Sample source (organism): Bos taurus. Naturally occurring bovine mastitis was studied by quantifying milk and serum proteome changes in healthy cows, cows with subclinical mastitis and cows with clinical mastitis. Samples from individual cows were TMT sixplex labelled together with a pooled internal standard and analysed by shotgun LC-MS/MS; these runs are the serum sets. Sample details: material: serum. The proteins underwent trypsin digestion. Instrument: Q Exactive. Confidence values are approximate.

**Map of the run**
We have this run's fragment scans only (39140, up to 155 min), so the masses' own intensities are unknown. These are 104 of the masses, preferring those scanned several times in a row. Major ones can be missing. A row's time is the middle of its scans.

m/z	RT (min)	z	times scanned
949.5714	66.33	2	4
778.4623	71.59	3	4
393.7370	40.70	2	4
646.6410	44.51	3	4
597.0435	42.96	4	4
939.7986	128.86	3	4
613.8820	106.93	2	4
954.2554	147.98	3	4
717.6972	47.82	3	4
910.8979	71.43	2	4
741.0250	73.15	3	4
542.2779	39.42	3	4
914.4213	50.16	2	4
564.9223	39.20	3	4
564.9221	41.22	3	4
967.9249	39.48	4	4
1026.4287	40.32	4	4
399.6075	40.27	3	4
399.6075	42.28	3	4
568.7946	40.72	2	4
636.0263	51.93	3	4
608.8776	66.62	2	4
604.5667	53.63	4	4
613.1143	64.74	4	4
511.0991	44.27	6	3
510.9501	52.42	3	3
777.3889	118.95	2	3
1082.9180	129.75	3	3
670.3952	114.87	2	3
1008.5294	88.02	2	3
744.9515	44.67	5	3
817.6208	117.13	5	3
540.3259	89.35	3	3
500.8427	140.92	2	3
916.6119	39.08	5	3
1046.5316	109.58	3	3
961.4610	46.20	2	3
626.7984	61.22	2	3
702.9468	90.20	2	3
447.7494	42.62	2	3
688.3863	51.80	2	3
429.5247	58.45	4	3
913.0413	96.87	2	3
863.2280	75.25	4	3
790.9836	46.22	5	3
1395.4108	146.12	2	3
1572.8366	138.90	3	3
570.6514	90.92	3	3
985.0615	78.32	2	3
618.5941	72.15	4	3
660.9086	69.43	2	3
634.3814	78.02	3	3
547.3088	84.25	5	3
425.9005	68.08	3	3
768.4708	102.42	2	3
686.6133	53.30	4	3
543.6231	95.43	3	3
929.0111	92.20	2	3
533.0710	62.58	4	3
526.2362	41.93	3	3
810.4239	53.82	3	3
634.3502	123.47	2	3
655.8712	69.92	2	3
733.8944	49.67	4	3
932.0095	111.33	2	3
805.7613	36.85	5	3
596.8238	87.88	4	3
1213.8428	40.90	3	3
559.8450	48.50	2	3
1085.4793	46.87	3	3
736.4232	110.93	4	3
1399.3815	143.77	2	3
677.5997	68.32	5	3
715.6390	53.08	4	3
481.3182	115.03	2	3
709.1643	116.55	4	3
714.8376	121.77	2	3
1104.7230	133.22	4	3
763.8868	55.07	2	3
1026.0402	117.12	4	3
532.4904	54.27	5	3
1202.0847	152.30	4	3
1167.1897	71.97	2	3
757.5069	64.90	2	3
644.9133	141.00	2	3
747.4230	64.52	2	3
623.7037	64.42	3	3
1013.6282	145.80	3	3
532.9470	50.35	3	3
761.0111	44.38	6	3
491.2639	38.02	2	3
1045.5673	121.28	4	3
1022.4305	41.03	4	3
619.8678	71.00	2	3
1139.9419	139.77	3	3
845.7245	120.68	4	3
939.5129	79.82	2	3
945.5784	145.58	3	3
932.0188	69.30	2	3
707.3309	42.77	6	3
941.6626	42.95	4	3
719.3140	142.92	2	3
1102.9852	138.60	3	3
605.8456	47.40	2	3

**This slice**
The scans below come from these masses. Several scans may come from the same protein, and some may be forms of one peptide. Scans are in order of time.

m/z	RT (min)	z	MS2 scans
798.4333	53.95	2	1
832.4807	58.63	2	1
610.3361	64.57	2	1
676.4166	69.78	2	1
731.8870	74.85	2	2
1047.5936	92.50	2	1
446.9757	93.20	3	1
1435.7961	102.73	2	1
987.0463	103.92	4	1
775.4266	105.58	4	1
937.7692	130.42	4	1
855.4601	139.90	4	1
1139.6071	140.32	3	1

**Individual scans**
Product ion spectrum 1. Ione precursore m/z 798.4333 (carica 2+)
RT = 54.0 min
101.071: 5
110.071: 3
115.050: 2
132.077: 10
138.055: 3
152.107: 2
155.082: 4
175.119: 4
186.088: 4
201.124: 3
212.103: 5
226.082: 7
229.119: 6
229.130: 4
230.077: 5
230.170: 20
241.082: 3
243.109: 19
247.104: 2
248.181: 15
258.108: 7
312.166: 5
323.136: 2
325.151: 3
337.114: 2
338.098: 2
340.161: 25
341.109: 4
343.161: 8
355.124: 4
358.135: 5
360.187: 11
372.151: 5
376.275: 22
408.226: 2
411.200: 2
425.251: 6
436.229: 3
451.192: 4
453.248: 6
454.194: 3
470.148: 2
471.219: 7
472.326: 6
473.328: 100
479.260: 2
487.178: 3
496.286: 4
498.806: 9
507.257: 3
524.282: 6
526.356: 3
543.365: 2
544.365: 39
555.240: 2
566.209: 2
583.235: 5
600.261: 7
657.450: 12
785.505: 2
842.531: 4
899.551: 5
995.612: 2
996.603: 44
Peptide call: LDNQEPGGQIAPK(+229.16)
Certainty: 0.99
Source protein: Alpha-2-antiplasmin (SERPINF2, P28800)
Peak identities: {"imm(Q)": 101.071, "int. GG": 115.050, "int. PG": 155.082, "int. GQ": 186.088, "a2": 201.124, "int. PGG": 212.103, "b2": 229.119, "int. DN": 230.077, "intact tag": 230.170, "int. NQ": 243.109, "int. QE": 258.108, "b3-H2O": 325.151, "int. PGGQ": 340.161, "b3": 343.161, "int. DNQ": 358.135, "int. NQE": 372.151, "y1": 376.275, "int. PGGQI": 453.248, "b4-NH3": 454.194, "b4": 471.219, "y2": 473.328, "int. DNQE": 487.178, "y8++": 498.806, "int. PGGQIA": 524.282, "y3-H2O": 526.356, "y3": 544.365, "b5-NH3": 583.235, "b5": 600.261, "y4": 657.450, "y5": 785.505, "y6": 842.531, "y7": 899.551, "y8": 996.603}

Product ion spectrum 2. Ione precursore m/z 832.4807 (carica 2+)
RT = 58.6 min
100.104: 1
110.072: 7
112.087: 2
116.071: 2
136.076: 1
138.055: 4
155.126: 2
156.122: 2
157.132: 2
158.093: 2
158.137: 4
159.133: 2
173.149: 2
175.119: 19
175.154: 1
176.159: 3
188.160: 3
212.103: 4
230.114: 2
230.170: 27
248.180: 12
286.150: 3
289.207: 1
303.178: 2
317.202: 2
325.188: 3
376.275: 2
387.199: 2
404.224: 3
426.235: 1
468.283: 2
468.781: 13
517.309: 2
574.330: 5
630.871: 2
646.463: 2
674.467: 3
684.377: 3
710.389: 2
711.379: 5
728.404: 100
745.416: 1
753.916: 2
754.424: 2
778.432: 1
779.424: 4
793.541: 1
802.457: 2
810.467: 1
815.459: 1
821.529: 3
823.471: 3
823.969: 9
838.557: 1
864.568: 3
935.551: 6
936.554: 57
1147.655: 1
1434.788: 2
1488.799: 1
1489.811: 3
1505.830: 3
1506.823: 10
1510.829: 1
Peptide call: (+229.16)-SK(+229.16)FDPNLTQR
Certainty: 0.99
Source protein: Alpha-2-antiplasmin (SERPINF2, P28800)
Peak identities: {"imm(R-NH3)": 112.087, "y1-NH3": 158.093, "y1": 175.119, "int. PN": 212.103, "int. TQ": 230.114, "intact tag": 230.170, "y2-NH3": 286.150, "a1": 289.207, "y2": 303.178, "b1": 317.202, "int. PNL": 325.188, "y3-NH3": 387.199, "y3": 404.224, "int. PNLT": 426.235, "y4": 517.309, "b6++": 574.330, "b7++": 630.871, "a2": 646.463, "b2": 674.467, "y6-H2O": 710.389, "y6-NH3": 711.379, "y6": 728.404, "a3": 793.541, "b3": 821.529, "precursor-H2O++": 823.471, "precursor-NH3++": 823.969, "b4": 936.554, "b6": 1147.655}

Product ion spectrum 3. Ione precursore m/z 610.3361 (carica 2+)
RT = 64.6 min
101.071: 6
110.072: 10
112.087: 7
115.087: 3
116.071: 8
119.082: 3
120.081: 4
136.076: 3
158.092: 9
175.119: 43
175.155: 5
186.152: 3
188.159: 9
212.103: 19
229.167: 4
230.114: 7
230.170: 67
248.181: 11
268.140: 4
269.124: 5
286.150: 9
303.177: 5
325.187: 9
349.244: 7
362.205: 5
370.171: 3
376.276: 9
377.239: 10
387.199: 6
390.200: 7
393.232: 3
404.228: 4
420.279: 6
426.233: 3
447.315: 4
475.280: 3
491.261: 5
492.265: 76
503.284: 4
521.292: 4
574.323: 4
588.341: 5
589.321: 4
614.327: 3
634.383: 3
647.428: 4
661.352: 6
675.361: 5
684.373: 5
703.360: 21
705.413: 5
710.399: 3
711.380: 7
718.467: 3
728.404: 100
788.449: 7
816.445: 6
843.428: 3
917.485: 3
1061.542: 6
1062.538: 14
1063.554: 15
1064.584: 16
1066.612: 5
Against scan 2, this peptide measures about 444.29 Da lighter. The peaks in common include scan 2's y1, y2, y3 and y6. Shifted by that mass: scan 2's b3 to 377.239 (b1 here), b4 to 492.265 (b2 here), b6 to 703.360 (b4 here).
Peptide call: (+229.16)-FDPNLTQR
Certainty: 0.99
Source protein: Alpha-2-antiplasmin (SERPINF2, P28800)
Peak identities: {"imm(Q)": 101.071, "imm(R-NH3)": 112.087, "imm(F)": 120.081, "y1-NH3": 158.092, "y1": 175.119, "int. PN": 212.103, "int. TQ": 230.114, "intact tag": 230.170, "y2-NH3": 286.150, "y2": 303.177, "int. PNL": 325.187, "a1": 349.244, "b1": 377.239, "y3-NH3": 387.199, "y3": 404.228, "int. PNLT": 426.233, "b2": 492.265, "b3": 589.321, "y5-NH3": 614.327, "a4": 675.361, "b4": 703.360, "y6-H2O": 710.399, "y6-NH3": 711.380, "y6": 728.404, "a5": 788.449, "b5": 816.445, "y7": 843.428, "b6": 917.485}
Probably mixed in: (+229.16)-C(+57.02)LASIAK(+229.16)/2 at m/z 610.88, with y1 376.276, y2 447.315, b2 503.284, b3 574.323, y4 647.428, b4 661.352, y5 718.467

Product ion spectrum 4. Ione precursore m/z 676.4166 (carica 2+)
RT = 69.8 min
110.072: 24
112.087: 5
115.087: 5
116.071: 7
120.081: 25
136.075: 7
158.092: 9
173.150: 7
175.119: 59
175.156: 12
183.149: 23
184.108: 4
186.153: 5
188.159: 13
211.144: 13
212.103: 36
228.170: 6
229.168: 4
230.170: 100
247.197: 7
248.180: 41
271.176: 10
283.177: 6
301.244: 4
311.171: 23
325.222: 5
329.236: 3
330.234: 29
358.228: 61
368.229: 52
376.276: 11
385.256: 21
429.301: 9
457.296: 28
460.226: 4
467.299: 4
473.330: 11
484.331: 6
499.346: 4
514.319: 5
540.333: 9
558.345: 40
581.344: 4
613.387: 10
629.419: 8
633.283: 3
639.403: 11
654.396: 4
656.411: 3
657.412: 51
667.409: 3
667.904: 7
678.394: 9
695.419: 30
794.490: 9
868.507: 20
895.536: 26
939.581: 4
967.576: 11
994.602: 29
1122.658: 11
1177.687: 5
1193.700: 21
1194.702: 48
Peptide call: (+229.16)-QVTVPNVPIR
Certainty: 0.99
Source protein: Adiponectin (ADIPOQ, Q3Y5Z3)
Peak identities: {"imm(R-NH3)": 112.087, "y1-NH3": 158.092, "y1": 175.119, "int. PI-CO": 183.149, "int. PN-CO": 184.108, "int. PI": 211.144, "int. PN": 212.103, "intact tag": 230.170, "y2-NH3": 271.176, "int. VPN": 311.171, "a1": 330.234, "b1": 358.228, "y3-NH3": 368.229, "y3": 385.256, "a2": 429.301, "b2": 457.296, "y4-NH3": 467.299, "b3-H2O": 540.333, "b3": 558.345, "y5-NH3": 581.344, "a4": 629.419, "b4-H2O": 639.403, "b4": 657.412, "precursor-H2O++": 667.409, "precursor-NH3++": 667.904, "y6-NH3": 678.394, "y6": 695.419, "y7": 794.490, "b6": 868.507, "y8": 895.536, "a7": 939.581, "b7": 967.576, "y9": 994.602}

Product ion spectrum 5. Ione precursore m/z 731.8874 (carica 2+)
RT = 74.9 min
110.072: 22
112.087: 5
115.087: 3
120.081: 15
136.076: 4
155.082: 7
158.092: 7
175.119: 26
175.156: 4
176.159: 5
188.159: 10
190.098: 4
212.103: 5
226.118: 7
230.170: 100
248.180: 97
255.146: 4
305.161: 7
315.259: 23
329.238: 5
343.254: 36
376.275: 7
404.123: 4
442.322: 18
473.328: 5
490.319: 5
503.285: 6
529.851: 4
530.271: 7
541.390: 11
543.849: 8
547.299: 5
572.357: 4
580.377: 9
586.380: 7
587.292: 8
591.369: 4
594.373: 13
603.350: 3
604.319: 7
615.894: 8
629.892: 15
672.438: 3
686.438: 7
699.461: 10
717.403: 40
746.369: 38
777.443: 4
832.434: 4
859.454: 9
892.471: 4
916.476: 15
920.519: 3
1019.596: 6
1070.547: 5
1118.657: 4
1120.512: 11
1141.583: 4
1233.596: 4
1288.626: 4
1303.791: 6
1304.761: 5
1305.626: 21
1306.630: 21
Peptide call: (+229.16)-LC(+57.02)QDLGPGAFR
Certainty: 0.99
Source protein: Alpha-2-antiplasmin (SERPINF2, P28800)
Peak identities: {"imm(R-NH3)": 112.087, "imm(F)": 120.081, "y1-NH3": 158.092, "y1": 175.119, "int. GPG": 212.103, "int. PGA": 226.118, "intact tag": 230.170, "y2-NH3": 305.161, "a1": 315.259, "b1": 343.254, "int. C(+57.02)QD": 404.123, "b2": 503.285, "y5-NH3": 530.271, "y5": 547.299, "y6-NH3": 587.292, "a3": 603.350, "y6": 604.319, "y7": 717.403, "b4": 746.369, "y8": 832.434, "b5": 859.454, "b6": 916.476, "b8": 1070.547, "y10": 1120.512, "b9": 1141.583}

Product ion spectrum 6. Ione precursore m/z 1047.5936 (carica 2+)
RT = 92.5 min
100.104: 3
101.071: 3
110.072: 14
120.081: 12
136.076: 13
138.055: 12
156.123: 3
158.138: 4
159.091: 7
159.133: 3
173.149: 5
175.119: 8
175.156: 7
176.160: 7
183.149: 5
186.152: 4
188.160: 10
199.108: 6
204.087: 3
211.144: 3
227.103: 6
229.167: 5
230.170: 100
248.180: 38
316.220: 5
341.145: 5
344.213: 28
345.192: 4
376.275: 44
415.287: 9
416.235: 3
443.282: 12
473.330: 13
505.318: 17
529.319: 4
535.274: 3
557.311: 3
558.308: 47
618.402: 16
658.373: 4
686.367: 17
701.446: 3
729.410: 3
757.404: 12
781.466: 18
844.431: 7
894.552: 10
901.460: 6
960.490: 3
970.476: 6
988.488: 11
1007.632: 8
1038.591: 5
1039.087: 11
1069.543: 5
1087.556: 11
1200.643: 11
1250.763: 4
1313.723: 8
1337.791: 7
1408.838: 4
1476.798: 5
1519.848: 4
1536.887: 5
Peptide call: (+229.16)-NVDQASGSVLLYLEK(+229.16)
Certainty: 0.99
Source protein: Adiponectin (ADIPOQ, Q3Y5Z3)
Peak identities: {"imm(Q)": 101.071, "imm(Y)": 136.076, "intact tag": 230.170, "a1": 316.220, "b1": 344.213, "y1": 376.275, "a2": 415.287, "b2": 443.282, "y2": 505.318, "b3": 558.308, "y3": 618.402, "a4": 658.373, "b4": 686.367, "a5": 729.410, "b5": 757.404, "y4": 781.466, "b6": 844.431, "y5": 894.552, "b7": 901.460, "a8": 960.490, "b8-H2O": 970.476, "b8": 988.488, "y6": 1007.632, "precursor-H2O++": 1038.591, "precursor-NH3++": 1039.087, "b9-H2O": 1069.543, "b9": 1087.556, "b10": 1200.643, "y9": 1250.763, "b11": 1313.723, "y10": 1337.791, "y11": 1408.838, "b12": 1476.798, "y12-NH3": 1519.848, "y12": 1536.887}

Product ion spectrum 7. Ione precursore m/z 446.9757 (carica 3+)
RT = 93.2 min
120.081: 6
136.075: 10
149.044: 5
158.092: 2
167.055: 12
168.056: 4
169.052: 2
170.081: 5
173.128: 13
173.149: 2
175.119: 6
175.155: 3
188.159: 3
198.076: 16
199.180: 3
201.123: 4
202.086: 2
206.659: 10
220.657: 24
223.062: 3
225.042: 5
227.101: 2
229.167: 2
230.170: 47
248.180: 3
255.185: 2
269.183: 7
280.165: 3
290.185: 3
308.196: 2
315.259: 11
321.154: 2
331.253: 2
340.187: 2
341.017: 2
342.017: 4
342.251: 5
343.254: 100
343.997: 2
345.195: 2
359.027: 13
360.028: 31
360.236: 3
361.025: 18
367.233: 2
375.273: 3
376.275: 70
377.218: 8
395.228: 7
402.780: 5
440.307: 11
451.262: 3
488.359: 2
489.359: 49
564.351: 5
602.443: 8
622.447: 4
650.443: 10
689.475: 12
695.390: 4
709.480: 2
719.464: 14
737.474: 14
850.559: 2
Peptide call: (+229.16)-LPPLSLLK(+229.16)
Certainty: 0.99
Source protein: Alpha-2-antiplasmin (SERPINF2, P28800)
Peak identities: {"int. LS-CO": 173.128, "int. LS": 201.123, "intact tag": 230.170, "int. PPL": 308.196, "a1": 315.259, "b1": 343.254, "y1": 376.275, "int. PPLS": 395.228, "b2": 440.307, "y2": 489.359, "y3": 602.443, "a4": 622.447, "b4": 650.443, "y4": 689.475, "a5": 709.480, "b5-H2O": 719.464, "b5": 737.474, "b6": 850.559}

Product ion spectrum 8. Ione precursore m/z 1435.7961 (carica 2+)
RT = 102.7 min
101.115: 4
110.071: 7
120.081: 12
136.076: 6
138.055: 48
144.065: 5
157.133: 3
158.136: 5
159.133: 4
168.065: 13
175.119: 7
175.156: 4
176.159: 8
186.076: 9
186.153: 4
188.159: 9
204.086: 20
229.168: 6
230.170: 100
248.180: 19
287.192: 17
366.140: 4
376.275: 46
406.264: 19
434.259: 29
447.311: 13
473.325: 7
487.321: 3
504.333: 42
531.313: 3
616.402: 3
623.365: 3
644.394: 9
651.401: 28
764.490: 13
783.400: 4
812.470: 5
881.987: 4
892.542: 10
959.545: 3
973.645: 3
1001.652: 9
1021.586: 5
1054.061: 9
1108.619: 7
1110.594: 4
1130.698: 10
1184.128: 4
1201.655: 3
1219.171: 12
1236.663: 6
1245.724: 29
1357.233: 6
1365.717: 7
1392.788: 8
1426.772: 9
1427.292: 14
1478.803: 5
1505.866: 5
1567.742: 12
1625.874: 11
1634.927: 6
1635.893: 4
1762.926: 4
Peptide call: (+229.16)-GFPIK(+229.16)EDFLEQSEQLFGAK(+229.16)
Certainty: 0.99
Source protein: Alpha-2-antiplasmin (SERPINF2, P28800)
Peak identities: {"imm(F)": 120.081, "intact tag": 230.170, "b1": 287.192, "y1": 376.275, "a2": 406.264, "b2": 434.259, "y2": 447.311, "y3": 504.333, "b3": 531.313, "a4": 616.402, "b4": 644.394, "y4": 651.401, "y5": 764.490, "int. PIK(+229.16)ED": 812.470, "b11++": 881.987, "y6": 892.542, "b5": 1001.652, "y7": 1021.586, "b14++": 1054.061, "y8": 1108.619, "b15++": 1110.594, "b6": 1130.698, "b16++": 1184.128, "y17++": 1219.171, "y9": 1236.663, "b7": 1245.724, "y10": 1365.717, "b8": 1392.788, "precursor-NH3++": 1427.292, "y11": 1478.803, "b9": 1505.866, "y12": 1625.874, "b10": 1634.927}

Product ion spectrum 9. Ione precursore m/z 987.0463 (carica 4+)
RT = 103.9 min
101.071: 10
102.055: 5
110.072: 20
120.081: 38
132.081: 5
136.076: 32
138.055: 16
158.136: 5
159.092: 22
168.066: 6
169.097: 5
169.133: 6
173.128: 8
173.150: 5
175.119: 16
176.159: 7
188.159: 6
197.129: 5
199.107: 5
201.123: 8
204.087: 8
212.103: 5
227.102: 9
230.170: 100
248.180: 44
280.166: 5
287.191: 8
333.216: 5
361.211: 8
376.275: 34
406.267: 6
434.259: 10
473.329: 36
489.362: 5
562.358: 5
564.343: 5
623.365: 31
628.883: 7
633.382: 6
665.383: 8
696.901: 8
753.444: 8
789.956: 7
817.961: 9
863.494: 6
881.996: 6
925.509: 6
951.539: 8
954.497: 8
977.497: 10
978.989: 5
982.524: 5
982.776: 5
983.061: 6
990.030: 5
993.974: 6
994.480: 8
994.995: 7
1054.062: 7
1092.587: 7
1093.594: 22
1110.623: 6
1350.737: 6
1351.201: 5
Relative to scan 8, the neutral mass is about 1074.58 Da heavier. Recurring here: scan 8's b1, b2, b11++, b14++ and y1.
Peptide call: (+229.16)-GFPIK(+229.16)EDFLEQSEQLFGAK(+229.16)PMSLTGMK(+229.16)
Certainty: 0.99
Source protein: Alpha-2-antiplasmin (SERPINF2, P28800)
Peak identities: {"imm(Q)": 101.071, "imm(E)": 102.055, "imm(F)": 120.081, "intact tag": 230.170, "b1": 287.191, "y1": 376.275, "a2": 406.267, "b2": 434.259, "y3": 564.343, "b7++": 623.365, "y4": 665.383, "b8++": 696.901, "b9++": 753.444, "y11++": 789.956, "b10++": 817.961, "y12++": 863.494, "b11++": 881.996, "b12++": 925.509, "b19+++": 951.539, "precursor-NH3++++": 982.776, "b13++": 990.030, "b14++": 1054.062, "y8": 1093.594, "y20++": 1350.737}

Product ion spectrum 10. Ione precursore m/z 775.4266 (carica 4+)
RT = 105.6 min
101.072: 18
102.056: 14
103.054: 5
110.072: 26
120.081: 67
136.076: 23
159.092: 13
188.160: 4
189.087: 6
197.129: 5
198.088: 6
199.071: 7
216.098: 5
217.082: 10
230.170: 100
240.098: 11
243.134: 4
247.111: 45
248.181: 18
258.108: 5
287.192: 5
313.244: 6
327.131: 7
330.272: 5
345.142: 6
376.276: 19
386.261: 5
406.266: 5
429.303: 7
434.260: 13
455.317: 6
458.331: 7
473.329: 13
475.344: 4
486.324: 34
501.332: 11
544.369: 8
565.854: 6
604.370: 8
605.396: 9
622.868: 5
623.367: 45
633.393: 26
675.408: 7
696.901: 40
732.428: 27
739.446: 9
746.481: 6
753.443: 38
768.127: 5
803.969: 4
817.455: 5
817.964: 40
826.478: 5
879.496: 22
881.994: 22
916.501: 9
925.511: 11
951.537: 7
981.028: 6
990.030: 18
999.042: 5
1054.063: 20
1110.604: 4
Against scan 8, this peptide measures about 228.10 Da heavier. Shared peaks include that scan's b1, b2, b11++, b14++ and b15++. Moved by the same mass: scan 8's y1 to 604.370 (y3 here), y2 to 675.408 (y4 here), y3 to 732.428 (y5 here), y4 to 879.496 (y6 here).
Peptide call: (+229.16)-GFPIK(+229.16)EDFLEQSEQLFGAK(+229.16)PM
Certainty: 0.99
Source protein: Alpha-2-antiplasmin (SERPINF2, P28800)
Peak identities: {"imm(Q)": 101.072, "imm(E)": 102.056, "imm(F)": 120.081, "int. SE-CO": 189.087, "int. QS-H2O": 198.088, "int. SE-H2O": 199.071, "int. QS": 216.098, "int. SE": 217.082, "intact tag": 230.170, "int. EQ-H2O": 240.098, "int. LE": 243.134, "y2": 247.111, "int. EQ": 258.108, "b1": 287.192, "int. EQS-H2O": 327.131, "int. EQS": 345.142, "a2": 406.266, "int. AK(+229.16)": 429.303, "b2": 434.260, "int. K(+229.16)P": 455.317, "int. GAK(+229.16)": 486.324, "b5++": 501.332, "b6++": 565.854, "y3": 604.370, "b7++": 623.367, "int. FGAK(+229.16)": 633.393, "y4": 675.408, "b8++": 696.901, "y5": 732.428, "b9++": 753.443, "b10++": 817.964, "y6": 879.496, "b11++": 881.994, "b12-H2O++": 916.501, "b12++": 925.511, "b19+++": 951.537, "b13-H2O++": 981.028, "b13++": 990.030, "b14++": 1054.063, "b15++": 1110.604}

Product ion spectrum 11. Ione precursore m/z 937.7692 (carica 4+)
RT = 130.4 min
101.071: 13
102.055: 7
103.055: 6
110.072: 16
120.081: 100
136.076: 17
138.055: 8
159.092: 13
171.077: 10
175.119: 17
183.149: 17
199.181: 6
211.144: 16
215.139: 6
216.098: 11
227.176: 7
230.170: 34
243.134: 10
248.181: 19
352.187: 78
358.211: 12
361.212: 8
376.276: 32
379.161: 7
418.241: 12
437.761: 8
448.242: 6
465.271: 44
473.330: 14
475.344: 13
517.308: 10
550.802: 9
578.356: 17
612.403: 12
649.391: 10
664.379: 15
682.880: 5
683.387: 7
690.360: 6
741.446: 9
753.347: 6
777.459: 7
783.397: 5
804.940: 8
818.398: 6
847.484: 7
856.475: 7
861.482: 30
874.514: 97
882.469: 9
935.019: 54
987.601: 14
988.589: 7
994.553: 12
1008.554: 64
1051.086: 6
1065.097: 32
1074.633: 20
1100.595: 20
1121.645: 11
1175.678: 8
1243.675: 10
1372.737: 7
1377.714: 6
Peptide call: (+229.16)-MSLSSFIVNRPFLFFILEDSTSLPLFVGSVR
Certainty: 0.99
Source protein: Alpha-2-antiplasmin (SERPINF2, P28800)
Peak identities: {"imm(E)": 102.055, "imm(F)": 120.081, "y1": 175.119, "int. LP-CO": 183.149, "int. IL-CO": 199.181, "int. LP": 211.144, "int. LE-CO": 215.139, "int. IL": 227.176, "intact tag": 230.170, "int. LE": 243.134, "int. PFL": 358.211, "b1": 361.212, "y4": 418.241, "y8++": 437.761, "b2": 448.242, "y5": 517.308, "y6": 664.379, "b10++": 682.880, "b10++ iso1": 683.387, "y7": 777.459, "b12++": 804.940, "b13++": 861.482, "y8": 874.514, "b6": 882.469, "b14++": 935.019, "y9": 987.601, "b15++": 1008.554, "b16++": 1065.097, "y10": 1074.633, "b17++": 1121.645, "y11": 1175.678, "b19++": 1243.675}

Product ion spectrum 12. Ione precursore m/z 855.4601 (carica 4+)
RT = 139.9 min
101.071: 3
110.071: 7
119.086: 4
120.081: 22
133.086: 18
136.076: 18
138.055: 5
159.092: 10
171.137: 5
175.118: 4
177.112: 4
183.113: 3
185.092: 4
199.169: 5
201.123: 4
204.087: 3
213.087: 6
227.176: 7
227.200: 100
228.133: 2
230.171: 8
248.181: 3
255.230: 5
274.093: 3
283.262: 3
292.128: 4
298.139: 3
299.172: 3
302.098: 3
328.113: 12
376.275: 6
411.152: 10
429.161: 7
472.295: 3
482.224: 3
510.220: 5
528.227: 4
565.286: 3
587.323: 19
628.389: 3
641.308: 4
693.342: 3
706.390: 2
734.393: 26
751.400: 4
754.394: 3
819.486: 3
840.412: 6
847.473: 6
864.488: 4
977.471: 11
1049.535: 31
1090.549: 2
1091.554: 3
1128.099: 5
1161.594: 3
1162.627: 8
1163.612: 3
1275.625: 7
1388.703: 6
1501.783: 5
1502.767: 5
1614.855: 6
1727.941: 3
Peptide call: (+229.16)-IEDFLSDLPDDTVLLLLNAIHFQGFWR via the M+2 peak
Certainty: 0.99
Source protein: Alpha-2-antiplasmin (SERPINF2, P28800)
Peak identities: {"imm(Q)": 101.071, "imm(H)": 110.071, "imm(F)": 120.081, "imm(W)": 159.092, "y1": 175.118, "intact tag": 230.171, "int. LNA": 299.172, "int. PDD": 328.113, "int. PDDT": 429.161, "b2": 472.295, "int. PDDTV": 528.227, "y4": 565.286, "b3": 587.323, "int. PDDTVL": 641.308, "y5": 693.342, "a4": 706.390, "b4": 734.393, "y12++": 751.400, "y6": 840.412, "b5": 847.473, "y14++": 864.488, "y7": 977.471, "b7": 1049.535, "y8": 1090.549, "y8 iso1": 1091.554, "y19++": 1128.099, "y9": 1161.594, "b8": 1162.627, "y10": 1275.625, "y11": 1388.703, "y12": 1501.783, "y14": 1727.941}

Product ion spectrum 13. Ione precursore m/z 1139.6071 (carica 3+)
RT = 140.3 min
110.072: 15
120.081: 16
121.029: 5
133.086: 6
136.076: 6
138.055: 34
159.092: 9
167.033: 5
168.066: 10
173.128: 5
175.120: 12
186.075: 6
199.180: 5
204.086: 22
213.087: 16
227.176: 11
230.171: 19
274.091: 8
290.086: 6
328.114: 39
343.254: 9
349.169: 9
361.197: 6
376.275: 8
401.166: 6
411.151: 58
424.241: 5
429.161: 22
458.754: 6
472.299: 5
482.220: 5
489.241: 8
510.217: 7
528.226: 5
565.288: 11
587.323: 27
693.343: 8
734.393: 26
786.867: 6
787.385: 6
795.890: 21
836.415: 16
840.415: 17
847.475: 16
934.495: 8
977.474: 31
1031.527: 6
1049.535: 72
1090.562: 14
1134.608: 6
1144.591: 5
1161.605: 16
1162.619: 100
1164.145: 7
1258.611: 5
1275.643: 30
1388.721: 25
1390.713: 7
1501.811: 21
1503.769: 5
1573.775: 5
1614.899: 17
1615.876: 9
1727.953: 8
Peptide call: (+229.16)-IEDFLSDLPDDTVLLLLNAIHFQGFWR
Certainty: 0.99
Source protein: Alpha-2-antiplasmin (SERPINF2, P28800)
Peak identities: {"imm(H)": 110.072, "imm(F)": 120.081, "imm(W)": 159.092, "y1": 175.120, "int. LL-CO": 199.180, "int. PD": 213.087, "int. LL": 227.176, "intact tag": 230.171, "int. PDD": 328.114, "b1": 343.254, "y2": 361.197, "int. PDDT": 429.161, "b2": 472.299, "y7++": 489.241, "int. PDDTV": 528.226, "y4": 565.288, "b3": 587.323, "y5": 693.343, "b4": 734.393, "y6": 840.415, "b5": 847.475, "b6": 934.495, "y7": 977.474, "b7-H2O": 1031.527, "b7": 1049.535, "y8": 1090.562, "y9": 1161.605, "b8": 1162.619, "y10-NH3": 1258.611, "y10": 1275.643, "y11": 1388.721, "y12": 1501.811, "y13": 1614.899, "y14": 1727.953}

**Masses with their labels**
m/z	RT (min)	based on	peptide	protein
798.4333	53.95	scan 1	LDNQEPGGQIAPK(+229.16)	SERPINF2
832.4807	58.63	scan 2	(+229.16)-SK(+229.16)FDPNLTQR	SERPINF2
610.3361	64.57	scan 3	(+229.16)-FDPNLTQR	SERPINF2
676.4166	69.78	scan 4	(+229.16)-QVTVPNVPIR	ADIPOQ
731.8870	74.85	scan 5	(+229.16)-LC(+57.02)QDLGPGAFR	SERPINF2
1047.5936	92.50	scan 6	(+229.16)-NVDQASGSVLLYLEK(+229.16)	ADIPOQ
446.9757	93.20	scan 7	(+229.16)-LPPLSLLK(+229.16)	SERPINF2
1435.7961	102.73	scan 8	(+229.16)-GFPIK(+229.16)EDFLEQSEQLFGAK(+229.16)	SERPINF2
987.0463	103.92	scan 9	(+229.16)-GFPIK(+229.16)EDFLEQSEQLFGAK(+229.16)PMSLTGMK(+229.16)	SERPINF2
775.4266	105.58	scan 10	(+229.16)-GFPIK(+229.16)EDFLEQSEQLFGAK(+229.16)PM	SERPINF2
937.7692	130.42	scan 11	(+229.16)-MSLSSFIVNRPFLFFILEDSTSLPLFVGSVR	SERPINF2
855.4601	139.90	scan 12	(+229.16)-IEDFLSDLPDDTVLLLLNAIHFQGFWR via the M+2 peak	SERPINF2
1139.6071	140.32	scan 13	(+229.16)-IEDFLSDLPDDTVLLLLNAIHFQGFWR	SERPINF2

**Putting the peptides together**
- Scans 1, 2, 3, 5, 7, 8, 9, 10, 11, 12 and 13: 10 peptides of Alpha-2-antiplasmin (SERPINF2, P28800). These scans cover residues 45-65, 152-162, 172-198, 217-253 and 405-435 of its 492 residues.
- Scans 4 and 6: 2 peptides of Adiponectin (ADIPOQ, Q3Y5Z3). These scans cover residues 117-126 and 188-202 of its 240 residues.